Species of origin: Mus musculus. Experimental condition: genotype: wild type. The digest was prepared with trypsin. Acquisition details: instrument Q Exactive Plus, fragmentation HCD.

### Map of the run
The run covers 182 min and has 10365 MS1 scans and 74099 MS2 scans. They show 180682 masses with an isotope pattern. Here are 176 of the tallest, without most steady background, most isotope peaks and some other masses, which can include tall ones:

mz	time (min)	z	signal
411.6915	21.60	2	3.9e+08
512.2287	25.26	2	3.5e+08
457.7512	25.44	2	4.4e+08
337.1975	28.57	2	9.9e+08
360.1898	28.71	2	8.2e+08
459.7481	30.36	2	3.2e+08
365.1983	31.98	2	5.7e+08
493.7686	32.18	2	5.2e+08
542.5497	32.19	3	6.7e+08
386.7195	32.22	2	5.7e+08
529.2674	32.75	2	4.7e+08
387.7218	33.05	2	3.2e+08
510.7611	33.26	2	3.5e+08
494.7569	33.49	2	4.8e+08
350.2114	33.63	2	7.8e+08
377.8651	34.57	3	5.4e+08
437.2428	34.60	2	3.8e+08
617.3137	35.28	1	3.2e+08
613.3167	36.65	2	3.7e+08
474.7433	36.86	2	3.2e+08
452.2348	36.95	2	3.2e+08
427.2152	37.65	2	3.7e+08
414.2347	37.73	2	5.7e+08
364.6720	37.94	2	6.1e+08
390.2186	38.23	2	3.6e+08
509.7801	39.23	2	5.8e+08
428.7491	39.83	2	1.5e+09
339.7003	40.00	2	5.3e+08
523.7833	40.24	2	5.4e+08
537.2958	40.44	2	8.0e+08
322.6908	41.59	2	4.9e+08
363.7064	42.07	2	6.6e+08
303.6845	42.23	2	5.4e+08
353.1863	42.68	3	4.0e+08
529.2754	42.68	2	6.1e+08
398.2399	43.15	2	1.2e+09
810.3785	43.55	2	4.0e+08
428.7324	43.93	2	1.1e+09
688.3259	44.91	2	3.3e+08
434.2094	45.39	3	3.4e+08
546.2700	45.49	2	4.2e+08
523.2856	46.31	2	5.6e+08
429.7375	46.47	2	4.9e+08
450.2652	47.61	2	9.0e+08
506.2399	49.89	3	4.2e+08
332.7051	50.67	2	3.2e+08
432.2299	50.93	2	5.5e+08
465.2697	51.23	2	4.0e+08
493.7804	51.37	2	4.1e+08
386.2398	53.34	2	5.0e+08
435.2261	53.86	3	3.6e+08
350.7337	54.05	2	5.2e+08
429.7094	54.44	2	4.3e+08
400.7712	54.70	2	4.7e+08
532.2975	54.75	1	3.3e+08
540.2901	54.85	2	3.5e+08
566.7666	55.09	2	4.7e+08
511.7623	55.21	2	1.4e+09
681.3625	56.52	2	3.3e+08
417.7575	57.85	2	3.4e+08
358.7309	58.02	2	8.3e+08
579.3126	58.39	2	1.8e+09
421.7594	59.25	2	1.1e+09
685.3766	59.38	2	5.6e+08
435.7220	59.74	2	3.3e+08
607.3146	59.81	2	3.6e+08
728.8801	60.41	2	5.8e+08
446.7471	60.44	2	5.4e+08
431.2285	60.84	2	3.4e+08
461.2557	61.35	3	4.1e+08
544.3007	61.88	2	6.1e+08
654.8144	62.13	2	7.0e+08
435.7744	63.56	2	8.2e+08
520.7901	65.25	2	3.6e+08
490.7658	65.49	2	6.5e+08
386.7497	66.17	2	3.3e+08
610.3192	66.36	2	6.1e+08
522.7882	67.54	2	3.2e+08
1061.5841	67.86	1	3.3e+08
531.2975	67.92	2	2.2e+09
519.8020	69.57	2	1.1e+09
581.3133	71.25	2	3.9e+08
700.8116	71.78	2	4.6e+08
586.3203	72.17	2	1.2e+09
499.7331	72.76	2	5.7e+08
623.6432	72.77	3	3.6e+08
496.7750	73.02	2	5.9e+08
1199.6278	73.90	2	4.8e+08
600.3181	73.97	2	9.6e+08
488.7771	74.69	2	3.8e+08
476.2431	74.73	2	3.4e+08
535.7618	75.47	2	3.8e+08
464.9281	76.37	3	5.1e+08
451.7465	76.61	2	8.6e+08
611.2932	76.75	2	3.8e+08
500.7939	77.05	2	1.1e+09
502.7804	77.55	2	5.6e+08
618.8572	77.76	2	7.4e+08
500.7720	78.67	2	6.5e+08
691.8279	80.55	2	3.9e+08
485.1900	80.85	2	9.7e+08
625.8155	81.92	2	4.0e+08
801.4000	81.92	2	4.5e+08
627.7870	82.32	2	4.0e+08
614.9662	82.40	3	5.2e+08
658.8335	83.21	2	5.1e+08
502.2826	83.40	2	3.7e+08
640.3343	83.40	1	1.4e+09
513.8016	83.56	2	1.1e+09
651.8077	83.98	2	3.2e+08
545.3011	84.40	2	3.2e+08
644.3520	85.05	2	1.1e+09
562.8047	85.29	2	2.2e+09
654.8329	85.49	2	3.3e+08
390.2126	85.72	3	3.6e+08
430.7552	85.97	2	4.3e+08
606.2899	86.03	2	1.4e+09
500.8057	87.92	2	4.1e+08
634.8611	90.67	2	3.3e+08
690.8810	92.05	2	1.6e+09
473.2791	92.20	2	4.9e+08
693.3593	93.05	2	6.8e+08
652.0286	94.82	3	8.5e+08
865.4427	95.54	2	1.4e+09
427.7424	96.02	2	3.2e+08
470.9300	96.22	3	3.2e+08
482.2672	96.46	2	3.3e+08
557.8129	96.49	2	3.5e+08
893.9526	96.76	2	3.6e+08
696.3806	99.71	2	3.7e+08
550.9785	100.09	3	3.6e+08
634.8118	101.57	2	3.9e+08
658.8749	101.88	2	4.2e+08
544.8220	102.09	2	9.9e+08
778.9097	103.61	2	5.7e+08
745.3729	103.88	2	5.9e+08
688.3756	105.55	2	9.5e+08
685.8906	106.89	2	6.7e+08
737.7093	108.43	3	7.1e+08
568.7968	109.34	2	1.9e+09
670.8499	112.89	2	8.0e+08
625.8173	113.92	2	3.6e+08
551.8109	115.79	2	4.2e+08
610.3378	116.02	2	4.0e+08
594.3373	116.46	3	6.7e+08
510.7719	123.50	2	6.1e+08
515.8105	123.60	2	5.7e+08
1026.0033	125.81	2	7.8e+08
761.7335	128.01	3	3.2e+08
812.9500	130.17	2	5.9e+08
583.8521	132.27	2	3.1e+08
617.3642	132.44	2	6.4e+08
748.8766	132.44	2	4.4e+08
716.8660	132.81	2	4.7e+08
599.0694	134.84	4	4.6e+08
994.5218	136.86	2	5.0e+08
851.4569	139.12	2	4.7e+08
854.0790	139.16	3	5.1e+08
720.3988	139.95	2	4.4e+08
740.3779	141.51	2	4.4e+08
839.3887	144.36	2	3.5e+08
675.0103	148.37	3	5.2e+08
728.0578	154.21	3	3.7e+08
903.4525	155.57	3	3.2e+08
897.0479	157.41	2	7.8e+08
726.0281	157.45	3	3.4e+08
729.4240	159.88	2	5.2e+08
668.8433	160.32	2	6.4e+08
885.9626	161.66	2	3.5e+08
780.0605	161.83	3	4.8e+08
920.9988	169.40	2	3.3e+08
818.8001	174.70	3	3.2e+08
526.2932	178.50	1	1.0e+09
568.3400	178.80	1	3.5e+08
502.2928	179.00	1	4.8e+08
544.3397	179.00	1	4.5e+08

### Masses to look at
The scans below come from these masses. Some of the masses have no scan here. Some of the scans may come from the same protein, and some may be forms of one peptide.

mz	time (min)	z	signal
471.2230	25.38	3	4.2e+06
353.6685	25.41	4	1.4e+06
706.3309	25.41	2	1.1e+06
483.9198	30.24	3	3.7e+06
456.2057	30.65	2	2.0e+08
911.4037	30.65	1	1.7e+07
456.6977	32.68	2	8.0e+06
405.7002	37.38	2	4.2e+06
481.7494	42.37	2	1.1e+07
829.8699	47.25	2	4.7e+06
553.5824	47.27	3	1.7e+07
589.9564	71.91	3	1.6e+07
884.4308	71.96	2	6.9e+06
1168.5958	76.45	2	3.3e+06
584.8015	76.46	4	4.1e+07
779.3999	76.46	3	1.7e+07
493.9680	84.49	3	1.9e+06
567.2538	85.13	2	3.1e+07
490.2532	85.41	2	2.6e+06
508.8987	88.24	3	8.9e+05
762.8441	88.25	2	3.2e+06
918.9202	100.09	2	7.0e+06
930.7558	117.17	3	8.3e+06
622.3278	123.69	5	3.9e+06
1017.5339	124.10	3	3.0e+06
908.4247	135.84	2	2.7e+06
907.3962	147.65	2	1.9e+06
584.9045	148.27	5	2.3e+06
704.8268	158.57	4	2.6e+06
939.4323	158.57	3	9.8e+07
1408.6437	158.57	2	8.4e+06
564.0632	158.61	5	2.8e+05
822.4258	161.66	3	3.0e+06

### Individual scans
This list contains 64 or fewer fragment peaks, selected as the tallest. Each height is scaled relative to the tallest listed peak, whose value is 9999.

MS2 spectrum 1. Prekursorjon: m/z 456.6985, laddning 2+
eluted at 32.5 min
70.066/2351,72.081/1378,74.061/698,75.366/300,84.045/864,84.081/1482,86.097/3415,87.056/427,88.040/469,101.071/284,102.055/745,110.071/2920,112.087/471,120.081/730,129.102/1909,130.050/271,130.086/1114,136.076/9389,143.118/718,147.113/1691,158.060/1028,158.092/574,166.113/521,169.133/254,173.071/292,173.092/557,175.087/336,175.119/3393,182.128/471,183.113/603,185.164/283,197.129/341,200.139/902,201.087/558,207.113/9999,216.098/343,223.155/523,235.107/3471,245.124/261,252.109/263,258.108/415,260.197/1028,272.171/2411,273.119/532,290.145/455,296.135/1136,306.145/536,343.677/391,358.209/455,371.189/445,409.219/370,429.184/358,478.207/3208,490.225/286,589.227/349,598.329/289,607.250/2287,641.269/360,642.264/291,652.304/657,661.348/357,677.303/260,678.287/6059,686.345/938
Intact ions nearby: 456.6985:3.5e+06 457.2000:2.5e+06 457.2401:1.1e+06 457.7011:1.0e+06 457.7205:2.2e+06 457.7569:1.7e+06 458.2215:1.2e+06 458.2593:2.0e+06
Annotation: a2 at 207.113; immonium Y at 136.076; y6 at 678.287; b2 at 235.107; y1 at 175.119; y4 at 478.207; y5 at 607.250; immonium E-H2O at 84.045; immonium E at 102.055; y1-NH3 at 158.092; internal AE at 201.087; internal AE-CO at 173.092; b3 at 306.145; y2-NH3 at 273.119; immonium R-NH3 at 112.087; y2 at 290.145; internal AEG at 258.108
Hits:
1. AYAEGMN(+0.98)R (confident, 99%)

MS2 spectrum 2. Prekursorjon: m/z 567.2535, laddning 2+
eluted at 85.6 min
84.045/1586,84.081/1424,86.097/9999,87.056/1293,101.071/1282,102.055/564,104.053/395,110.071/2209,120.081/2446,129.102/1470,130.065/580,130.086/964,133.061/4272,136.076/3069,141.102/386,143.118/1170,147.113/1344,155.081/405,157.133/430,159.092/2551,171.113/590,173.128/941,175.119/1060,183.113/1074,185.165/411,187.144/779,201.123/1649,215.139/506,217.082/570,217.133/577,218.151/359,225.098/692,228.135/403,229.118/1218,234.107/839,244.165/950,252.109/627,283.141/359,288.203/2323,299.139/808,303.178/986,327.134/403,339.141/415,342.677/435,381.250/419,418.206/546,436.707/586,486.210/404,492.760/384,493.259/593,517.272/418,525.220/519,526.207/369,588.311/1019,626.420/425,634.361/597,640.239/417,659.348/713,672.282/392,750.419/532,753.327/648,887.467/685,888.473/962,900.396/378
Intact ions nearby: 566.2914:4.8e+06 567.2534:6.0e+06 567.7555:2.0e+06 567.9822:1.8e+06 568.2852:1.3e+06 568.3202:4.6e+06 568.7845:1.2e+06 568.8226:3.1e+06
Annotation: immonium L/I at 86.097; y1 at 133.061; immonium W at 159.092; immonium F at 120.081; immonium H at 110.071; a2 at 201.123; immonium N at 87.056; b2 at 229.118; y2 at 234.107; b6 at 753.327; y2-NH3 at 217.082; internal WSHN at 525.220; internal SHN at 339.141; internal SHNF at 486.210; b7 at 900.396
Hits:
1. LDWSHNFTN (possible, 45%)
2. something unlisted (possible, 55%)

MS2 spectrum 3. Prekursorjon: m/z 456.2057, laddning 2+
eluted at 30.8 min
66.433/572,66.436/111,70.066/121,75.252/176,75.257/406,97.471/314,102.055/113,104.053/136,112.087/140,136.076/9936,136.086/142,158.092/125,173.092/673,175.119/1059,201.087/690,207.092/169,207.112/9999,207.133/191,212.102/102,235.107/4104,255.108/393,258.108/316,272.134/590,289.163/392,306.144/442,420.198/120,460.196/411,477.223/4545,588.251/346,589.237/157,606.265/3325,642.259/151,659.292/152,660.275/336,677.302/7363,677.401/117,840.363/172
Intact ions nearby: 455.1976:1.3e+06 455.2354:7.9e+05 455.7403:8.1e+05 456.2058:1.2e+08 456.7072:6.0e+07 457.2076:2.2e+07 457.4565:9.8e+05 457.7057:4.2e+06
Against scan 1, this peptide measures about 0.99 Da lighter. Recurring here: that scan's b2, b3 and y1. Moved by the same mass: that scan's y2 to 289.163, y4 to 477.223, y5 to 606.265, y6 to 677.302.
Annotation: a2 at 207.112; immonium Y at 136.076; y6 at 677.302; y4 at 477.223; b2 at 235.107; y5 at 606.265; y1 at 175.119; internal AE at 201.087; internal AE-CO at 173.092; y2-NH3 at 272.134; b3 at 306.144; y4-NH3 at 460.196; y2 at 289.163; y5-H2O at 588.251; y6-NH3 at 660.275; internal AEG at 258.108; y7 at 840.363; y5-NH3 at 589.237; y6-H2O at 659.292; immonium R-NH3 at 112.087; immonium M at 104.053; y1-NH3 at 158.092; y3 at 420.198; immonium E at 102.055
Hits:
1. AYAEGMNR (confident, 99%)

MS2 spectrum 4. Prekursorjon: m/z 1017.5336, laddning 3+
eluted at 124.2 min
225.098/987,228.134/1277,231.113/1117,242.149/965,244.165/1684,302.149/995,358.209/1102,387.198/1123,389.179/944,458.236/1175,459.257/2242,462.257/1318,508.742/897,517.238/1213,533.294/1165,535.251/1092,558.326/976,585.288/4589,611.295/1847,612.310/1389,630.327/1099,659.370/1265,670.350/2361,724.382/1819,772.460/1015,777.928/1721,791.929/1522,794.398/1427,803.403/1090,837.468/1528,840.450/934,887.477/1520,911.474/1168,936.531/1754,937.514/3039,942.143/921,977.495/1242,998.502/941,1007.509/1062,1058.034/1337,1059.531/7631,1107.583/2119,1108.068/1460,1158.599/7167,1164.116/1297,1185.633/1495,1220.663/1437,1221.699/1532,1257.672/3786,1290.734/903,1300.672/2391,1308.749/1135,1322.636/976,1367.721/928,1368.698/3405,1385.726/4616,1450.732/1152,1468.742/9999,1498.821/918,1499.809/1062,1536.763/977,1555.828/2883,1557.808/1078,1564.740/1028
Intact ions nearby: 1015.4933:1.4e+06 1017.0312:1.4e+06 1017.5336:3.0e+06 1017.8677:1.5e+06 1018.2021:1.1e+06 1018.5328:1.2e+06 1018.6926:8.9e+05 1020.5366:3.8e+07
Annotation: y14 at 1468.742; y9 at 937.514; y12 at 1300.672; y6 at 670.350; y21^2+ at 1107.583; b5 at 611.295; b6 at 724.382; b8 at 936.531; b11 at 1221.699; b7 at 837.468; b14^2+ at 791.929; y11 at 1185.633; y23^2+ at 1220.663; y15-H2O^2+ at 794.398; y20^2+ at 1058.034; y4 at 462.257; y22^2+ at 1164.116; y5 at 533.294; y14-H2O at 1450.732; b12 at 1308.749; y15^2+ at 803.403; y19^2+ at 1007.509; y19-H2O^2+ at 998.502; y8 at 840.450; y26^3+ at 942.143; b12-H2O at 1290.734
Hits:
1. LLSHC(+57.02)LLVTLASHHPADFTPAVHASLDK (confident, 99%)

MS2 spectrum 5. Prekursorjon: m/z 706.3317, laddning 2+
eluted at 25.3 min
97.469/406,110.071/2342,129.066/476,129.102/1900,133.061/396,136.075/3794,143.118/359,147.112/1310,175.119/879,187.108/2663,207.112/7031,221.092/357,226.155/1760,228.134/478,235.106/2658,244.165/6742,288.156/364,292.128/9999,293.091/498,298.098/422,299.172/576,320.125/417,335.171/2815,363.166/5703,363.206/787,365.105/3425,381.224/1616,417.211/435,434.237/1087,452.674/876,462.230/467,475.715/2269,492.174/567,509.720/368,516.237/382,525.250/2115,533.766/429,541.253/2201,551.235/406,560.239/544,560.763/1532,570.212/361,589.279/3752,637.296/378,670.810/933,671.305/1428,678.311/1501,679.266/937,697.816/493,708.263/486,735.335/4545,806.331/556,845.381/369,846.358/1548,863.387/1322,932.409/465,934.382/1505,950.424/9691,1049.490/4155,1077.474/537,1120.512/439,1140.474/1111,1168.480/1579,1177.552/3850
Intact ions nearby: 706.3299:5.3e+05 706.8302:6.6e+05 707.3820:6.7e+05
Annotation: b3 at 292.128; y8 at 950.424; a2 at 207.112; y2 at 244.165; b4 at 363.166; y6 at 735.335; y9 at 1049.490; y11 at 1177.552; immonium Y at 136.075; y11^2+ at 589.279; a4 at 335.171; internal VS at 187.108; b2 at 235.106; immonium H at 110.071; y8^2+ at 475.715; y4 at 541.253; y9^2+ at 525.250; y1-H2O at 129.102; y2-H2O at 226.155; y3 at 381.224; y7-NH3 at 846.358; y10^2+ at 560.763; y5 at 678.311; y12^2+ isotope at 671.305; y7 at 863.387; y1 at 147.112; a5 at 434.237; y12^2+ at 670.810; internal GHC(+57.02)H at 492.174; precursor-NH3^2+ at 697.816; internal GAV at 228.134; internal GA at 129.066; b5 at 462.230; y8-H2O at 932.409; internal HC(+57.02) at 298.098; internal YG at 221.092
Hits:
1. AYGAVSQGHC(+57.02)HPK (confident, 99%)

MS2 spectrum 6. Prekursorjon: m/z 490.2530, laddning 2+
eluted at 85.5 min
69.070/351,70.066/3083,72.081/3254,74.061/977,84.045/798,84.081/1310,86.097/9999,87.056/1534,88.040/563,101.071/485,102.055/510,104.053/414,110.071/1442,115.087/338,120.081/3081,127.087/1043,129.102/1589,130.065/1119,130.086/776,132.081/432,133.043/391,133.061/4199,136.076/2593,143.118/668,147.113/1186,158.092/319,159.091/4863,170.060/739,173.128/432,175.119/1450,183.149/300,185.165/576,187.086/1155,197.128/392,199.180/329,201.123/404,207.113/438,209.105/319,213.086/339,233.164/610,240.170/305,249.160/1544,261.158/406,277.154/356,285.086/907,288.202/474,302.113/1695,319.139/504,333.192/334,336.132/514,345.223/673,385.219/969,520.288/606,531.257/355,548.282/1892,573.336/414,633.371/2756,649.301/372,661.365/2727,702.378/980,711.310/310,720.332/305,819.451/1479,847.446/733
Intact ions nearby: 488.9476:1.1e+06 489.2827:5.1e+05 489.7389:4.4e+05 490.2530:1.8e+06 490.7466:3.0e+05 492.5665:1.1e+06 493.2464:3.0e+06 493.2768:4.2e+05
Annotation: immonium L/I at 86.097; immonium W at 159.091; y1 at 133.061; a5 at 633.371; b5 at 661.365; immonium Y at 136.076; b4 at 548.282; y2-NH3 at 302.113; immonium N at 87.056; a6 at 819.451; b3 at 385.219; b6 at 847.446; a4 at 520.288; immonium D at 88.040; y2 at 319.139; b4-NH3 at 531.257
Hits:
1. LRDYIWN (probable, 85%)
2. something unlisted (unlikely, 15%)

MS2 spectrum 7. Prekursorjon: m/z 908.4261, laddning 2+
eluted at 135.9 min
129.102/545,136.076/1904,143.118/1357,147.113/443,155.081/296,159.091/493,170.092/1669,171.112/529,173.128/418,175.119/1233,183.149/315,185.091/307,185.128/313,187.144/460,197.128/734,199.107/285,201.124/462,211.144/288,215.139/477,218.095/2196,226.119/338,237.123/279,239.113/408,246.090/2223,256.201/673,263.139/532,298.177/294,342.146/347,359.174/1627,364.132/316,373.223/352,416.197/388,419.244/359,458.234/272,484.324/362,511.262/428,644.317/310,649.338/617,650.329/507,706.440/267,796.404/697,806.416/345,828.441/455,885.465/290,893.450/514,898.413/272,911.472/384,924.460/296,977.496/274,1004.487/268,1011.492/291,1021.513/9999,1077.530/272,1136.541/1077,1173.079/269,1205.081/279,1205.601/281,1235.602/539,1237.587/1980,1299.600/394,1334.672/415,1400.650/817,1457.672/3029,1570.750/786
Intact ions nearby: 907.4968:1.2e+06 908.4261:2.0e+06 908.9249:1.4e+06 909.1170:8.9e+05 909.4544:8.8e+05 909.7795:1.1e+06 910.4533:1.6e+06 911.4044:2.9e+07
Annotation: y8 at 1021.513; y12 at 1457.672; b2 at 246.090; a2 at 218.095; y10 at 1237.587; immonium Y at 136.076; b3 at 359.174; internal LG-CO at 143.118; y1 at 175.119; y9 at 1136.541; y11 at 1400.650; y13 at 1570.750; y6 at 796.404; y5 at 649.338; internal LG at 171.112; y8^2+ at 511.262; b4 at 416.197; y3 at 419.244; b3-NH3 at 342.146; internal PQ at 226.119; y7 at 924.460; y8-NH3 at 1004.487
Hits:
1. NMLGYTDPQFTELMR (confident, 99%)

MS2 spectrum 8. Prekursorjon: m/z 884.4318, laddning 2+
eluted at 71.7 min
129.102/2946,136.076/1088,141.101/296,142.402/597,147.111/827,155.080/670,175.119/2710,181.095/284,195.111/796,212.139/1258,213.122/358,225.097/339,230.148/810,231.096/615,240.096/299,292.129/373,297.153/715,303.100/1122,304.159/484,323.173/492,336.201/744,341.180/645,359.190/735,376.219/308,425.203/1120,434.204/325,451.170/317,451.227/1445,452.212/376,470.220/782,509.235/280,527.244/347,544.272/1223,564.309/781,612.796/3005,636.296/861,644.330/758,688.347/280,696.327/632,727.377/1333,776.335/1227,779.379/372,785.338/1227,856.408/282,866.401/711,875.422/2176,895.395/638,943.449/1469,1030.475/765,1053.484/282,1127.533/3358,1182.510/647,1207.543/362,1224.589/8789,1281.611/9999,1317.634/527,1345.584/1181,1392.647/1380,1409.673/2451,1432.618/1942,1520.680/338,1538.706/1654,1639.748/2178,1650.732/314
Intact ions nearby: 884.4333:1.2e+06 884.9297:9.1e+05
Annotation: y11 at 1281.611; y10 at 1224.589; y9 at 1127.533; y10^2+ at 612.796; y1 at 175.119; y12 at 1409.673; y14 at 1639.748; precursor-H2O^2+ at 875.422; y13 at 1538.706; y7 at 943.449; y3 at 451.227; y12-NH3 at 1392.647; y5 at 727.377; b2-H2O at 212.139; b5 at 544.272; immonium Y at 136.076; b2 at 230.148; internal PP at 195.111; b4-NH3 at 470.220; y4 at 564.309; y8 at 1030.475; b3 at 359.190; internal GP at 155.080; b3-H2O at 341.180; y12-H2O^2+ at 696.327; internal TE at 231.096; b12 at 1317.634; y2 at 304.159; y10-NH3 at 1207.543; b2-NH3 at 213.122; b5-NH3 at 527.244; y13-H2O at 1520.680; y3-NH3 at 434.204; y6 at 856.408
Hits:
1. KTEQGPPSSEYIFER (confident, 99%)

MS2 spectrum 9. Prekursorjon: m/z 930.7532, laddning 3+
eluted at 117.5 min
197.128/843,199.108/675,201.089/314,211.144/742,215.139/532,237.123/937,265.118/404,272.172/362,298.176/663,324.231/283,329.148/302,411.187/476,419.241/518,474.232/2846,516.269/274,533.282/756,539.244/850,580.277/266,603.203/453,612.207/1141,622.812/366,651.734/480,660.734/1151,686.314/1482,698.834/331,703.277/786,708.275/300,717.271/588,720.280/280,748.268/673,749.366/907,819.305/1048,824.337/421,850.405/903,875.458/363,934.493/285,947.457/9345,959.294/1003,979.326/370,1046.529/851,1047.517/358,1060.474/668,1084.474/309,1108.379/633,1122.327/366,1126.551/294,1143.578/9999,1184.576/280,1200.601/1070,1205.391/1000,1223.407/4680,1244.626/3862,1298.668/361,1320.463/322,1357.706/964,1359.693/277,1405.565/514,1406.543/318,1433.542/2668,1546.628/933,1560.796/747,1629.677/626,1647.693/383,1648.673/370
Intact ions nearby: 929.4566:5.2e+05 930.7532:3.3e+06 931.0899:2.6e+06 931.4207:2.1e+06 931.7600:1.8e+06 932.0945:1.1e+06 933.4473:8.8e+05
Annotation: y10 at 1143.578; y8 at 947.457; b10 at 1223.407; y11 at 1244.626; y8^2+ at 474.232; b12 at 1433.542; b11^2+ at 660.734; b10^2+ at 612.207; b7 at 819.305; b10-H2O at 1205.391; y12 at 1357.706; a2 at 237.123; b13 at 1546.628; y7 at 850.405; y9 at 1046.529; internal PV at 197.128; y4 at 533.282; internal PL at 211.144; internal TP at 199.108; b6 at 748.268; internal TPV at 298.176; b9 at 1108.379; b14-H2O at 1629.677; b12^2+ at 717.271; internal IT at 215.139; y3 at 419.241; b11-H2O^2+ at 651.734; b10-H2O^2+ at 603.203; b14^2+ at 824.337; b2 at 265.118; y11^2+ at 622.812; b11 at 1320.463; b12-H2O^2+ at 708.275; y10-NH3 at 1126.551; a6 at 720.280
Hits:
1. TYC(+57.02)DAHAC(+57.02)EDPLITPVPTSENPFR (confident, 99%)

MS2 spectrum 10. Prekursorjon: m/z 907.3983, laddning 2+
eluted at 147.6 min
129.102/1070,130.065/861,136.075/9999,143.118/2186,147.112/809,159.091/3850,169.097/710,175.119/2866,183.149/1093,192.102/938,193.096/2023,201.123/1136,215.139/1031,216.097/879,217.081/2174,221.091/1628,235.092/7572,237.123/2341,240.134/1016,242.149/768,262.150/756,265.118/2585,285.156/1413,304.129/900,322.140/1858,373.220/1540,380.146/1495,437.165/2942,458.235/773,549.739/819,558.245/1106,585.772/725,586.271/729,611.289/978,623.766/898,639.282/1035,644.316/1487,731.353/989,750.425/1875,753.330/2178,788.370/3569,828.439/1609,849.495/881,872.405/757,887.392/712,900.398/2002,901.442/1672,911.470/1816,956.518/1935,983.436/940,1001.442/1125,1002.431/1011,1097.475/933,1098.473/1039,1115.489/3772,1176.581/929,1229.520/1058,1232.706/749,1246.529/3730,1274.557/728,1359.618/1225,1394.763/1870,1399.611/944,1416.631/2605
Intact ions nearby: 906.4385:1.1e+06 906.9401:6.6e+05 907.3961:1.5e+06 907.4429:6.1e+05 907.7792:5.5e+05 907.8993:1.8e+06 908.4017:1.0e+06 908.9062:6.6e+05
Annotation: immonium Y at 136.075; y2 at 235.092; immonium W at 159.091; b9 at 1115.489; b10 at 1246.529; y4-H2O at 437.165; b12 at 1416.631; internal YT at 265.118; internal YT-CO at 237.123; b6 at 753.330; y2-H2O at 217.081; internal GY-CO at 193.096; b7 at 900.398; internal GYT at 322.140; internal GY at 221.091; y3-H2O at 380.146; b11 at 1359.618; a2 at 201.123; b8 at 1001.442; b9^2+ at 558.245; b9-NH3 at 1098.473; b5 at 639.282; a5 at 611.289; b8-H2O at 983.436; b9-H2O at 1097.475; internal GYT-H2O at 304.129; b10^2+ at 623.766; internal TN at 216.097; b9-NH3^2+ at 549.739; a7 at 872.405
Hits:
1. LDWSHNFTNMLGYTD (confident, 99%)

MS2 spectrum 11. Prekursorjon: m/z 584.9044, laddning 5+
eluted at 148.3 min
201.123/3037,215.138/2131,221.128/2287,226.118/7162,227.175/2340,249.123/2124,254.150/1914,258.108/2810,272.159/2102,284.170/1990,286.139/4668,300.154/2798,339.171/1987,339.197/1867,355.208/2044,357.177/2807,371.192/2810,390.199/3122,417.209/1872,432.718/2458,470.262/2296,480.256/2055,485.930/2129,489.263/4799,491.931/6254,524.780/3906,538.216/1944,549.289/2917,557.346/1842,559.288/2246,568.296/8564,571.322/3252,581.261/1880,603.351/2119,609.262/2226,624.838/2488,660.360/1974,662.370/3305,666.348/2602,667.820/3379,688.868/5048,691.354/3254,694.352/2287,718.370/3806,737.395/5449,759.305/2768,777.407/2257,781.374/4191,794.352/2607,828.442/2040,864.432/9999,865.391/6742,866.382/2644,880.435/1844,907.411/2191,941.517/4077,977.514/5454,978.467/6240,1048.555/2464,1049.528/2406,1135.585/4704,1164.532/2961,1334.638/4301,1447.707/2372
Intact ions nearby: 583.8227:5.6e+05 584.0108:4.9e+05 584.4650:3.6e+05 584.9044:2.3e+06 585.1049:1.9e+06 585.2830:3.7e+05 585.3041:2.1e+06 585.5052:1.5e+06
Annotation: y7 at 864.432; y10^2+ at 568.296; internal PGA at 226.118; y14^3+ at 491.931; y8 at 977.514; y14^2+ at 737.395; y13^2+ at 688.868; y8^2+ at 489.263; y10 at 1135.585; b3 at 286.139; b14 at 1334.638; y9^2+ at 524.780; b14^2+ at 667.820; y5 at 662.370; internal LS at 201.123; y4 at 549.289; internal ADA at 258.108; internal ADAL at 371.192; b4 at 357.177; internal DAL at 300.154; y11^2+ at 624.838; y9 at 1048.555; y7^2+ at 432.718; b15 at 1447.707; b5 at 470.262; y6 at 777.407; y10-H2O^2+ at 559.288; internal ALS at 272.159; y8-H2O^2+ at 480.256; y3 at 355.208; y2 at 284.170; y12^2+ at 660.360; internal ALS-H2O at 254.150
Hits:
1. VADALANAAGHLDDLPGALSALSDLH(+57.02)AHK (probable, 85%)
2. something unlisted (unlikely, 15%)

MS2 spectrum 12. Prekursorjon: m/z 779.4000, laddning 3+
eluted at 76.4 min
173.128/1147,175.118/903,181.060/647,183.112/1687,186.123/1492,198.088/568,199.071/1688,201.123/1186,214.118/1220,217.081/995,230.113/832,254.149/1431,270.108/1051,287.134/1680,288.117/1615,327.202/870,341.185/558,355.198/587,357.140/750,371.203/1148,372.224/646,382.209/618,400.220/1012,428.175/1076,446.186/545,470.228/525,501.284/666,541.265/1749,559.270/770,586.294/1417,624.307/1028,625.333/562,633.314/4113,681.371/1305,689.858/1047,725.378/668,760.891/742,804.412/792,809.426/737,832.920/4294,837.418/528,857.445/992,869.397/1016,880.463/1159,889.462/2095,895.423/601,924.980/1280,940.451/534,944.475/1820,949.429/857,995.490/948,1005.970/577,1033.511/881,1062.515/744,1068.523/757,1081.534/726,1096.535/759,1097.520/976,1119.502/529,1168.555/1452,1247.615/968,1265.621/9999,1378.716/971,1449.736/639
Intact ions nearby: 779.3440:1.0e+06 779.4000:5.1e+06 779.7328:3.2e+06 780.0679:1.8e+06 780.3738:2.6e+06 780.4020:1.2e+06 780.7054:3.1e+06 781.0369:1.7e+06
Annotation: y12 at 1265.621; y17^2+ at 832.920; y12^2+ at 633.314; y18^2+ at 889.462; y9 at 944.475; y10^2+ at 541.265; internal SE-H2O at 199.071; b2-H2O at 183.112; internal GSAA at 287.134; internal ASE at 288.117; y11 at 1168.555; b3-H2O at 254.149; y5 at 586.294; y6-H2O at 681.371; y19^2+ at 924.980; b2 at 201.123; y18-H2O^2+ at 880.463; y3 at 371.203; a2 at 173.128; internal ASE-H2O at 270.108; y13^2+ at 689.858; y12-H2O^2+ at 624.307; internal AISQ at 400.220; internal SE at 217.081; y8 at 857.445; y13 at 1378.716; y12-H2O at 1247.615; internal SAA at 230.113; y16^2+ at 804.412; b6 at 559.270; y22^2+ at 1068.523; y15^2+ at 760.891; y10 at 1081.534; y14^2+ at 725.378; y14 at 1449.736; b4-H2O at 341.185; b5-H2O at 470.228
Hits:
1. LSASEALGSAALPSHSSAISQHSK (confident, 99%)

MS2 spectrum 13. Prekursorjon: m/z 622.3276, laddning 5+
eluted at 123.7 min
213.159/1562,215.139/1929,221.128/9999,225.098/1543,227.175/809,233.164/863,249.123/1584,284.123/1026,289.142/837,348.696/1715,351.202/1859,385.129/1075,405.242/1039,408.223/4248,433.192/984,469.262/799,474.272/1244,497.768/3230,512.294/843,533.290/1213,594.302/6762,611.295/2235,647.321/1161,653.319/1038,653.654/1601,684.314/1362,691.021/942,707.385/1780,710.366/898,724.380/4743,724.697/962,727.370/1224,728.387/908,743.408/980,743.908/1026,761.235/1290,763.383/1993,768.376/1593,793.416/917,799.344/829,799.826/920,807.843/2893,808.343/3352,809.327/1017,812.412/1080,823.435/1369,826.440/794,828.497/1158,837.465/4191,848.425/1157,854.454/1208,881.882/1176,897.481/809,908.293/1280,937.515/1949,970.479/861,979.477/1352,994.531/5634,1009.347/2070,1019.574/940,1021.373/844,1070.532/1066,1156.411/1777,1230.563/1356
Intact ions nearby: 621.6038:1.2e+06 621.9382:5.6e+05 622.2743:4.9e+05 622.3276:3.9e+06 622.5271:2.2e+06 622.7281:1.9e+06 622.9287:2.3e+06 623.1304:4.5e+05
Annotation: y9 at 994.531; b6 at 724.380; b7 at 837.465; y9^2+ at 497.768; b5 at 611.295; y14^2+ at 763.383; y18^3+ isotope at 653.654; y18^2+ at 979.477; y6 at 727.370; y5 at 533.290; internal SHC(+57.02) at 385.129; y18^3+ at 653.319; internal PAD at 284.123; internal ASHH at 433.192; y20^3+ at 724.697; y19^3+ at 691.021; b9-H2O at 1019.574; y18-H2O^2+ at 970.479; y8 at 897.481; b2 at 227.175; y7 at 826.440
Hits:
1. LLSHC(+57.02)LLVTLASHHPADFTPAVH(+57.02)ASLDK (possible, 40%)
2. something unlisted (possible, 60%)

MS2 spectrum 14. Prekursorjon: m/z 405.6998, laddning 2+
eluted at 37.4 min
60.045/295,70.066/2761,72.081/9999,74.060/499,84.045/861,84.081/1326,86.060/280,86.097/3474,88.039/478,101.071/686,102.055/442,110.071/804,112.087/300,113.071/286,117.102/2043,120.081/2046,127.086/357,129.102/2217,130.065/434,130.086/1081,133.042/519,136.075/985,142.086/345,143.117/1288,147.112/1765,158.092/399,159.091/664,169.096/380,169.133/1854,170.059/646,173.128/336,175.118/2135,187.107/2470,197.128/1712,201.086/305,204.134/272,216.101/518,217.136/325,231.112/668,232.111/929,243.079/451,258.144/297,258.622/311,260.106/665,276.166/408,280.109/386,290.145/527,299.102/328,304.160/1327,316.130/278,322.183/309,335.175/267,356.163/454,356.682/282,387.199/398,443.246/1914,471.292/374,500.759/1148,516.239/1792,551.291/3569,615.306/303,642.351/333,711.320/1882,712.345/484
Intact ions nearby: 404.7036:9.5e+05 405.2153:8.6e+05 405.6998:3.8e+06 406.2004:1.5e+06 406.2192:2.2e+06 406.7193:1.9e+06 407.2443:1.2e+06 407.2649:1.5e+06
Annotation: -
Hits: no peptide assigned

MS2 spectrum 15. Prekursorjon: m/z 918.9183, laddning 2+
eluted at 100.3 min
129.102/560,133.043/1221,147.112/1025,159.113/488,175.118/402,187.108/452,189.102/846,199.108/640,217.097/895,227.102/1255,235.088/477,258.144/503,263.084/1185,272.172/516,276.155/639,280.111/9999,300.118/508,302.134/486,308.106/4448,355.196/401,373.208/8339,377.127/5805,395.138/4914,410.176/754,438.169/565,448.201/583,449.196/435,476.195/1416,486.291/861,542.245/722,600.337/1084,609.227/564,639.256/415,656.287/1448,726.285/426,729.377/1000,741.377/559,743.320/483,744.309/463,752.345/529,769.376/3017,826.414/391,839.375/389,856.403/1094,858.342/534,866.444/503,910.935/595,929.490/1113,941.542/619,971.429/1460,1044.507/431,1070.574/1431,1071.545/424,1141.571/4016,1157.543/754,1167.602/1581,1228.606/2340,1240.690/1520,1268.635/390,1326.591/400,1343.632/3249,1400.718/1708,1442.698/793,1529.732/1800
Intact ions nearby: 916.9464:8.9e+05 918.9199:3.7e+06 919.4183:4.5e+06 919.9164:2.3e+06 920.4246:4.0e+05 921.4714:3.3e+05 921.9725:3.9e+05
Annotation: a2 at 280.111; y3 at 373.208; b3-H2O at 377.127; b3 at 395.138; b2 at 308.106; y10 at 1141.571; y12 at 1343.632; y11 at 1228.606; y14 at 1529.732; internal PDSLEN at 656.287; b4-H2O at 476.195; internal PE at 227.102; a1 at 133.043; y8 at 929.490; y5 at 600.337; y1 at 147.112; y6 at 729.377; y4 at 486.291; y13 at 1442.698; internal PDSLE at 542.245; internal PE-CO at 199.108; y2 at 276.155; b5 at 609.227; y1-H2O at 129.102; internal DSP at 300.118; y2-H2O at 258.144; internal SV-CO at 159.113; internal SVD at 302.134; internal SV at 187.108; y3-H2O at 355.196; y12-NH3 at 1326.591
Hits:
1. C(+57.02)FSVDSPDSLENIPEK (confident, 99%)

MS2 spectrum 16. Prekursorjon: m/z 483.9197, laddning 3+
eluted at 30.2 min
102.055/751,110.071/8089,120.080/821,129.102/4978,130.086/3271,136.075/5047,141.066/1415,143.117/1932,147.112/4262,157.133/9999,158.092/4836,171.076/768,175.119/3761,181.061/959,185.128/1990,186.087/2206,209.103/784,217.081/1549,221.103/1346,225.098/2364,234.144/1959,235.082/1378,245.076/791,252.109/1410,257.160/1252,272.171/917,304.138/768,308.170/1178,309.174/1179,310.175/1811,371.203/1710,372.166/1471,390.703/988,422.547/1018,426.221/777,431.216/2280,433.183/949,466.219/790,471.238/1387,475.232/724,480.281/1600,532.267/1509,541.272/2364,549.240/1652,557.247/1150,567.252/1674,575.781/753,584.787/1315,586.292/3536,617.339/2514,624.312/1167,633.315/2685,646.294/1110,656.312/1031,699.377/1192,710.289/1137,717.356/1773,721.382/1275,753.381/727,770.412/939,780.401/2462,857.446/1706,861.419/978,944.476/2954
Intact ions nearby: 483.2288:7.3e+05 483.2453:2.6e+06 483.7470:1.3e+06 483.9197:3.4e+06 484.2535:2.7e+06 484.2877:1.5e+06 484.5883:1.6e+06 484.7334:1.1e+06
Against scan 12, this peptide measures about 886.44 Da lighter. Recurring here: scan 12's y3, y5, y8, y9, y10^2+ and y12^2+.
Annotation: a2 at 157.133; immonium H at 110.071; y1-H2O at 129.102; y1 at 147.112; y5 at 586.292; y1-NH3 at 130.086; y9 at 944.476; y12^2+ at 633.315; internal SH at 225.098; y10^2+ at 541.272; b2 at 185.128; y2 at 234.144; y3 at 371.203; y8 at 857.446; internal PSHSSA at 567.252; y10-H2O^2+ at 532.267; y11^2+ at 584.787; y6 at 699.377; y12-H2O^2+ at 624.312; y12^3+ at 422.547; y7 at 770.412; y11-H2O^2+ at 575.781; y7-NH3 at 753.381
Hits:
1. ALPSHSSAISQHSK (confident, 99%)

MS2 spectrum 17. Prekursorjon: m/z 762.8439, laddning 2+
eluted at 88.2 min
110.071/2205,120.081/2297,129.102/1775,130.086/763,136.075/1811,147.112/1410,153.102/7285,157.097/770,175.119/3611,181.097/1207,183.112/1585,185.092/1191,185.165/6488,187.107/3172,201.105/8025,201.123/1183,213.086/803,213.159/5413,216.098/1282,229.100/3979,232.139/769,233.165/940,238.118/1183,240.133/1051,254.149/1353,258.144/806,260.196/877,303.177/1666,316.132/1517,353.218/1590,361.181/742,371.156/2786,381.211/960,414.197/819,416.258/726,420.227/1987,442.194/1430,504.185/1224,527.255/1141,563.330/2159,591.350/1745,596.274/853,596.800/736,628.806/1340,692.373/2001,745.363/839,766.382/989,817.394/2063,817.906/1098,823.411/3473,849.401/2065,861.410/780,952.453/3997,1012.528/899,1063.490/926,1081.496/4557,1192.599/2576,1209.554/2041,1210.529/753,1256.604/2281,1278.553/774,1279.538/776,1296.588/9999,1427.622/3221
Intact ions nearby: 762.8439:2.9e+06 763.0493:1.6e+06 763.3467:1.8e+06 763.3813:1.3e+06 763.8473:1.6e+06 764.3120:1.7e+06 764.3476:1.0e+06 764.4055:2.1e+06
Annotation: y10 at 1296.588; a2 at 201.105; y8 at 1081.496; y7 at 952.453; b2 at 229.100; y1 at 175.119; y6 at 823.411; y11 at 1427.622; immonium F at 120.081; y4 at 563.330; y9 at 1209.554; y5 at 692.373; y2 at 303.177; b3 at 316.132; internal SQ at 216.098; y8-H2O at 1063.490; y9-H2O^2+ at 596.274; y3 at 416.258
Hits:
1. PMSQEEMEFIQR (confident, 99%)

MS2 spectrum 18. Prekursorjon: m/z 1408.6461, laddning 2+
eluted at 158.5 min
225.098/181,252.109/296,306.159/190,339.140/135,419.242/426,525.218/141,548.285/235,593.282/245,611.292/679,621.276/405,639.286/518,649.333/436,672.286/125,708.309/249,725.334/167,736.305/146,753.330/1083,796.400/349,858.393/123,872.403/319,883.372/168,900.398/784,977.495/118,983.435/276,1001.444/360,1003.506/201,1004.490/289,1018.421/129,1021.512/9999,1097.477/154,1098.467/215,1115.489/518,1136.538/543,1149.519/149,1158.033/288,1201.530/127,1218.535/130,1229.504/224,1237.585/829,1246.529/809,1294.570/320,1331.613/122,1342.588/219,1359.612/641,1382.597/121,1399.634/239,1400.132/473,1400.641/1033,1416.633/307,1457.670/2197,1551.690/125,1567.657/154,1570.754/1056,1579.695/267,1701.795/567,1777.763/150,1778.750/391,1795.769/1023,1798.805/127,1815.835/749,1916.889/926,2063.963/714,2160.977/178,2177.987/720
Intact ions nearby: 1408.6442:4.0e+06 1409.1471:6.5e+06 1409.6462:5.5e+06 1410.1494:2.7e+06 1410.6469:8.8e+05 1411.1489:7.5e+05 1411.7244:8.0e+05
Relative to scan 7, this peptide measures about 1000.44 Da heavier. Shared peaks include that scan's y5, y6, y8, y9, y10, y11, y12 and y13. Moved by the same mass: scan 7's b2 to 1246.529 (b10 here), b3 to 1359.612 (b11 here), b4 to 1416.633 (b12 here).
Annotation: y8 at 1021.512; y12 at 1457.670; b6 at 753.330; y13 at 1570.754; y11 at 1400.641; b15 at 1795.769; y16 at 1916.889; y10 at 1237.585; b10 at 1246.529; b7 at 900.398; y15 at 1815.835; y18 at 2177.987; y17 at 2063.963; a5 at 611.292; b11 at 1359.612; y14 at 1701.795; y9 at 1136.538; b5 at 639.286; b9 at 1115.489; precursor-NH3^2+ at 1400.132; y5 at 649.333; y3 at 419.242; b5-H2O at 621.276; b15-NH3 at 1778.750; b8 at 1001.444; y6 at 796.400; a7 at 872.403; b12 at 1416.633; internal HN at 252.109; y8-NH3 at 1004.490; y19^2+ at 1158.033; b8-H2O at 983.435; b13 at 1579.695; precursor-H2O^2+ at 1399.634; y4 at 548.285; b10-NH3 at 1229.504; b11-NH3 at 1342.588; b9-NH3 at 1098.467; y8-H2O at 1003.506; y2 at 306.159; internal SH at 225.098; y18-NH3 at 2160.977; b7-NH3 at 883.372; a6 at 725.334; b9-H2O at 1097.477; b15-H2O at 1777.763; y19-NH3^2+ at 1149.519; b6-NH3 at 736.305; internal WSHN at 525.218; internal SHN at 339.140; a10 at 1218.535; y15-NH3 at 1798.805; a11 at 1331.613
Hits:
1. LDWSHNFTNMLGYTDPQFTELMR (confident, 99%)

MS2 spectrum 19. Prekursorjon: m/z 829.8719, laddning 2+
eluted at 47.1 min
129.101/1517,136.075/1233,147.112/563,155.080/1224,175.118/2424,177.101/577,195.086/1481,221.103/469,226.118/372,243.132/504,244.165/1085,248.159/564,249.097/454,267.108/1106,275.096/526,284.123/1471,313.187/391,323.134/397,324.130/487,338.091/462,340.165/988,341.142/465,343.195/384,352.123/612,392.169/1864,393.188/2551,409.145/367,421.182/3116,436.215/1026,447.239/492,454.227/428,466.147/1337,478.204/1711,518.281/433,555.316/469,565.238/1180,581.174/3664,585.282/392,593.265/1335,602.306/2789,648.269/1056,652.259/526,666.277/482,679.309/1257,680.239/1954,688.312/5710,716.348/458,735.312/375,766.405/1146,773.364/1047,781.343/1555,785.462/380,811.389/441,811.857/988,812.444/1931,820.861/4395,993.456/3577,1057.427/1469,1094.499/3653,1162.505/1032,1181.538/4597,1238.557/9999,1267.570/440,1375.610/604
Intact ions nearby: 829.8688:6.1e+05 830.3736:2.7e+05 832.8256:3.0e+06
Annotation: y12 at 1238.557; y13^2+ at 688.312; y11 at 1181.538; precursor-H2O^2+ at 820.861; y10 at 1094.499; y9 at 993.456; b4 at 421.182; y5 at 602.306; a4 at 393.188; y1 at 175.118; y3 at 392.169; b5 at 478.204; y15^2+ at 781.343; internal HG at 195.086; b3 at 284.123; b11 at 1057.427; y13-H2O^2+ at 679.309; immonium Y at 136.075; b2 at 155.080; b6 at 565.238; internal EH at 267.108; b7-H2O at 648.269; y7 at 773.364; y13 at 1375.610; internal GEH at 324.130; b7 at 666.277; y6 at 716.348; internal EH-H2O at 249.097; b13 at 1267.570; y5-NH3 at 585.282
Hits:
1. PGEHGSTYGGNPLGC(+57.02)R (confident, 99%)

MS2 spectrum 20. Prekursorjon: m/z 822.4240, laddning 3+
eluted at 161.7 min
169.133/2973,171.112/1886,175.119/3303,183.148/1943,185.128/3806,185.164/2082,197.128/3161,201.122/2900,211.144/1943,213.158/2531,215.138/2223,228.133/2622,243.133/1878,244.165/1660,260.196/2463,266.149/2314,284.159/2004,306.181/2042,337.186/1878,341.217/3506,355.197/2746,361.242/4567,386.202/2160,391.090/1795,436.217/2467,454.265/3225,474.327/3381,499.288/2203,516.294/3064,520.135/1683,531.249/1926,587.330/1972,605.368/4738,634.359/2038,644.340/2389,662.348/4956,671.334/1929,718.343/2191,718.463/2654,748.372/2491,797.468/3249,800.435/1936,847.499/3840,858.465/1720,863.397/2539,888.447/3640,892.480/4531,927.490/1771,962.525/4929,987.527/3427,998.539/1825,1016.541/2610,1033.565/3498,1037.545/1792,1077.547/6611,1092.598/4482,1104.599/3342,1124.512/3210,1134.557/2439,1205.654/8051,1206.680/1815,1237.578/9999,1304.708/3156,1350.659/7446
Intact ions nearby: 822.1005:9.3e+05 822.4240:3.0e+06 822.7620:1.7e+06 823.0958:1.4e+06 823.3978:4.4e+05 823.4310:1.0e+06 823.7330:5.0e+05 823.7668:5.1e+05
Annotation: y10 at 1237.578; y11 at 1350.659; y9 at 1077.547; b7 at 662.348; y8 at 962.525; y5 at 605.368; y3 at 361.242; y7 at 847.499; b2 at 185.128; y4 at 474.327; internal PVSAV at 454.265; internal PVSA at 355.197; internal GGL at 228.133; b11 at 1016.541; y2 at 260.196; b7-H2O at 644.340; internal PVS-H2O at 266.149; b6 at 499.288; b5 at 386.202; a7 at 634.359; internal PVS at 284.159; b11-H2O at 998.539; internal C(+57.02)DD at 391.090; b10-H2O at 927.490; b9 at 858.465; internal C(+57.02)DDE at 520.135; a3 at 244.165
Hits:
1. ALSGGLYPVSAVLC(+57.02)DDEIMLTIK (confident, 99%)

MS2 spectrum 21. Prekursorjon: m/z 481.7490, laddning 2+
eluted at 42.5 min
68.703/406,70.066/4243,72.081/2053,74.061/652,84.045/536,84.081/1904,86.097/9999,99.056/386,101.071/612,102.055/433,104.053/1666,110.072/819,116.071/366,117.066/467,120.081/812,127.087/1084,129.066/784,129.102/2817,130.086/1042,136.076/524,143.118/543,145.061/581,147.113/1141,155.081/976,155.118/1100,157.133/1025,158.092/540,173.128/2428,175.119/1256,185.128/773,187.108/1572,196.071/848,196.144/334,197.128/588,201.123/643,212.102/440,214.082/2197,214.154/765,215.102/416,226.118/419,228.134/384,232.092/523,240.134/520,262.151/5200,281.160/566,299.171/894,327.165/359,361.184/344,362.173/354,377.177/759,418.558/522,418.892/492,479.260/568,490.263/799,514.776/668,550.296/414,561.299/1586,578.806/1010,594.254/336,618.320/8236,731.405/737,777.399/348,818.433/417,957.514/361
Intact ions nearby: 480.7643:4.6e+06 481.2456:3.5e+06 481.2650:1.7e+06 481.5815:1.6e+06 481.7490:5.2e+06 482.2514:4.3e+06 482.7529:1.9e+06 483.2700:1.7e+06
Annotation: immonium L/I at 86.097; y6 at 618.320; y2 at 262.151; internal SI-CO at 173.128; b3-H2O at 214.082; y5 at 561.299; y1 at 175.119; internal AI-CO at 157.133; y4 at 490.263; internal GA at 129.066; internal AI at 185.128; y3 at 377.177; y7 at 731.405; internal SI at 201.123; internal GA-CO at 101.071; b2 at 145.061; y1-NH3 at 158.092; b3 at 232.092; a2 at 117.066; y8 at 818.433; b4-H2O at 327.165
Hits:
1. GSSIGAIDSR (confident, 99%)

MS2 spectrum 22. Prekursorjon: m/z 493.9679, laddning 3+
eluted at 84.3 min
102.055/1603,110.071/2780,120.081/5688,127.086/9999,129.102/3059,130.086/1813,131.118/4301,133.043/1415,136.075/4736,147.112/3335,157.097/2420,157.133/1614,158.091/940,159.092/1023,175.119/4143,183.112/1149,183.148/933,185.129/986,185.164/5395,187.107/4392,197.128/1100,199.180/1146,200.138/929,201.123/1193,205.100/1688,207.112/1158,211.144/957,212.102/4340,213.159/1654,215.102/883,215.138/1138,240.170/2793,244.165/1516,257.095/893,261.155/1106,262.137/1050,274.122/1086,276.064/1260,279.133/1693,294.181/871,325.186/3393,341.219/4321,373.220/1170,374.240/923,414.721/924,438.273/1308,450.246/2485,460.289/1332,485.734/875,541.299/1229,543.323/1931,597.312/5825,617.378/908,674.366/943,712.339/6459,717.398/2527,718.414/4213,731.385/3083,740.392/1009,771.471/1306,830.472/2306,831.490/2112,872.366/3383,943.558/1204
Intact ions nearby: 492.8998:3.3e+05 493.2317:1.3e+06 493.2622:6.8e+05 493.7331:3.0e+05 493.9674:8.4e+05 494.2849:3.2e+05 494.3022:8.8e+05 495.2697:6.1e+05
Annotation: a2 at 185.164; y1 at 147.112; y1-H2O at 129.102; y7 at 830.472; y1-NH3 at 130.086; b2 at 213.159; immonium E at 102.055; y4 at 460.289; y8 at 943.558; y2-NH3 at 201.123; y2-H2O at 200.138
Hits:
1. IVPNILLEQGK(+57.02)AK (possible, 40%)
2. something unlisted (possible, 60%)

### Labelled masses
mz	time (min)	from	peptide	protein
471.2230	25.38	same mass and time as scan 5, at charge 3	AYGAVSQGHC(+57.02)HPK	Oat
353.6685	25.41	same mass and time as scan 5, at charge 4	AYGAVSQGHC(+57.02)HPK	Oat
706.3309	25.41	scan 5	AYGAVSQGHC(+57.02)HPK	Oat
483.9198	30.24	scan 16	ALPSHSSAISQHSK	Kgd4
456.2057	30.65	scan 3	AYAEGMNR	Cs
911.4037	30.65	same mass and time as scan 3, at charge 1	AYAEGMNR	Cs
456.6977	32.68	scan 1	AYAEGMN(+0.98)R	Cs
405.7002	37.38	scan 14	unassigned	-
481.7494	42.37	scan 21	GSSIGAIDSR	Cs
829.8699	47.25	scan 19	PGEHGSTYGGNPLGC(+57.02)R	Oat
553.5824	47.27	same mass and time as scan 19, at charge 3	PGEHGSTYGGNPLGC(+57.02)R	Oat
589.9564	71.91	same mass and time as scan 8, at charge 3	KTEQGPPSSEYIFER	Oat
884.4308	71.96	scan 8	KTEQGPPSSEYIFER	Oat
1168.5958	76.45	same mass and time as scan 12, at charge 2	LSASEALGSAALPSHSSAISQHSK	Kgd4
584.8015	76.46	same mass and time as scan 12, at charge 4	LSASEALGSAALPSHSSAISQHSK	Kgd4
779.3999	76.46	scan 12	LSASEALGSAALPSHSSAISQHSK	Kgd4
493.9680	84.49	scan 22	IVPNILLEQGK(+57.02)AK (only a guess)	Cs, if the peptide is right
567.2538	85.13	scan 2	LDWSHNFTN (only a guess)	Cs, if the peptide is right
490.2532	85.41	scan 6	LRDYIWN	Cs
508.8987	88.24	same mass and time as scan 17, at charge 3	PMSQEEMEFIQR	Kgd4
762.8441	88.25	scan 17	PMSQEEMEFIQR	Kgd4
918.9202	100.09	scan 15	C(+57.02)FSVDSPDSLENIPEK	Rhob
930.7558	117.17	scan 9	TYC(+57.02)DAHAC(+57.02)EDPLITPVPTSENPFR	Gng3
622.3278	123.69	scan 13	LLSHC(+57.02)LLVTLASHHPADFTPAVH(+57.02)ASLDK (only a guess)	Hba (or a close relative), if the peptide is right
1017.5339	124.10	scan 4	LLSHC(+57.02)LLVTLASHHPADFTPAVHASLDK	Hba (or a close relative)
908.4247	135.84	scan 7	NMLGYTDPQFTELMR	Cs
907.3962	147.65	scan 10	LDWSHNFTNMLGYTD	Cs
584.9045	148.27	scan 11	VADALANAAGHLDDLPGALSALSDLH(+57.02)AHK	a variant or close relative of Hba
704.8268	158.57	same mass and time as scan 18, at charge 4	LDWSHNFTNMLGYTDPQFTELMR	Cs
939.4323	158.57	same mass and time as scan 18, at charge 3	LDWSHNFTNMLGYTDPQFTELMR	Cs
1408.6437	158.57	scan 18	LDWSHNFTNMLGYTDPQFTELMR	Cs
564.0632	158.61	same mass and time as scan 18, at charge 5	LDWSHNFTNMLGYTDPQFTELMR	Cs
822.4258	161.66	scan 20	ALSGGLYPVSAVLC(+57.02)DDEIMLTIK	Oat

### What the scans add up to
- Scans 1, 3, 6, 7, 10, 18 and 21: 6 peptides of Citrate synthase, mitochondrial (Cs, Q9CZU6). These scans cover residues 184-191, 224-256 and 328-334 of its 464 residues. Scans 2 and 22 may belong here too.
- Scans 4 and 11: 2 peptides of Hemoglobin subunit alpha (Hba, P01942) or of its close relatives. Scan 13 may belong here too.
- Scans 5, 8, 19 and 20: 4 peptides of Ornithine aminotransferase, mitochondrial (Oat, P29758). These scans cover residues 32-46, 84-96 and 293-331 of its 439 residues.
- Scans 12, 16 and 17: 3 peptides of Alpha-ketoglutarate dehydrogenase component 4 (Kgd4, Q9CQX8). These scans cover residues 33-56 and 87-98 of its 102 residues.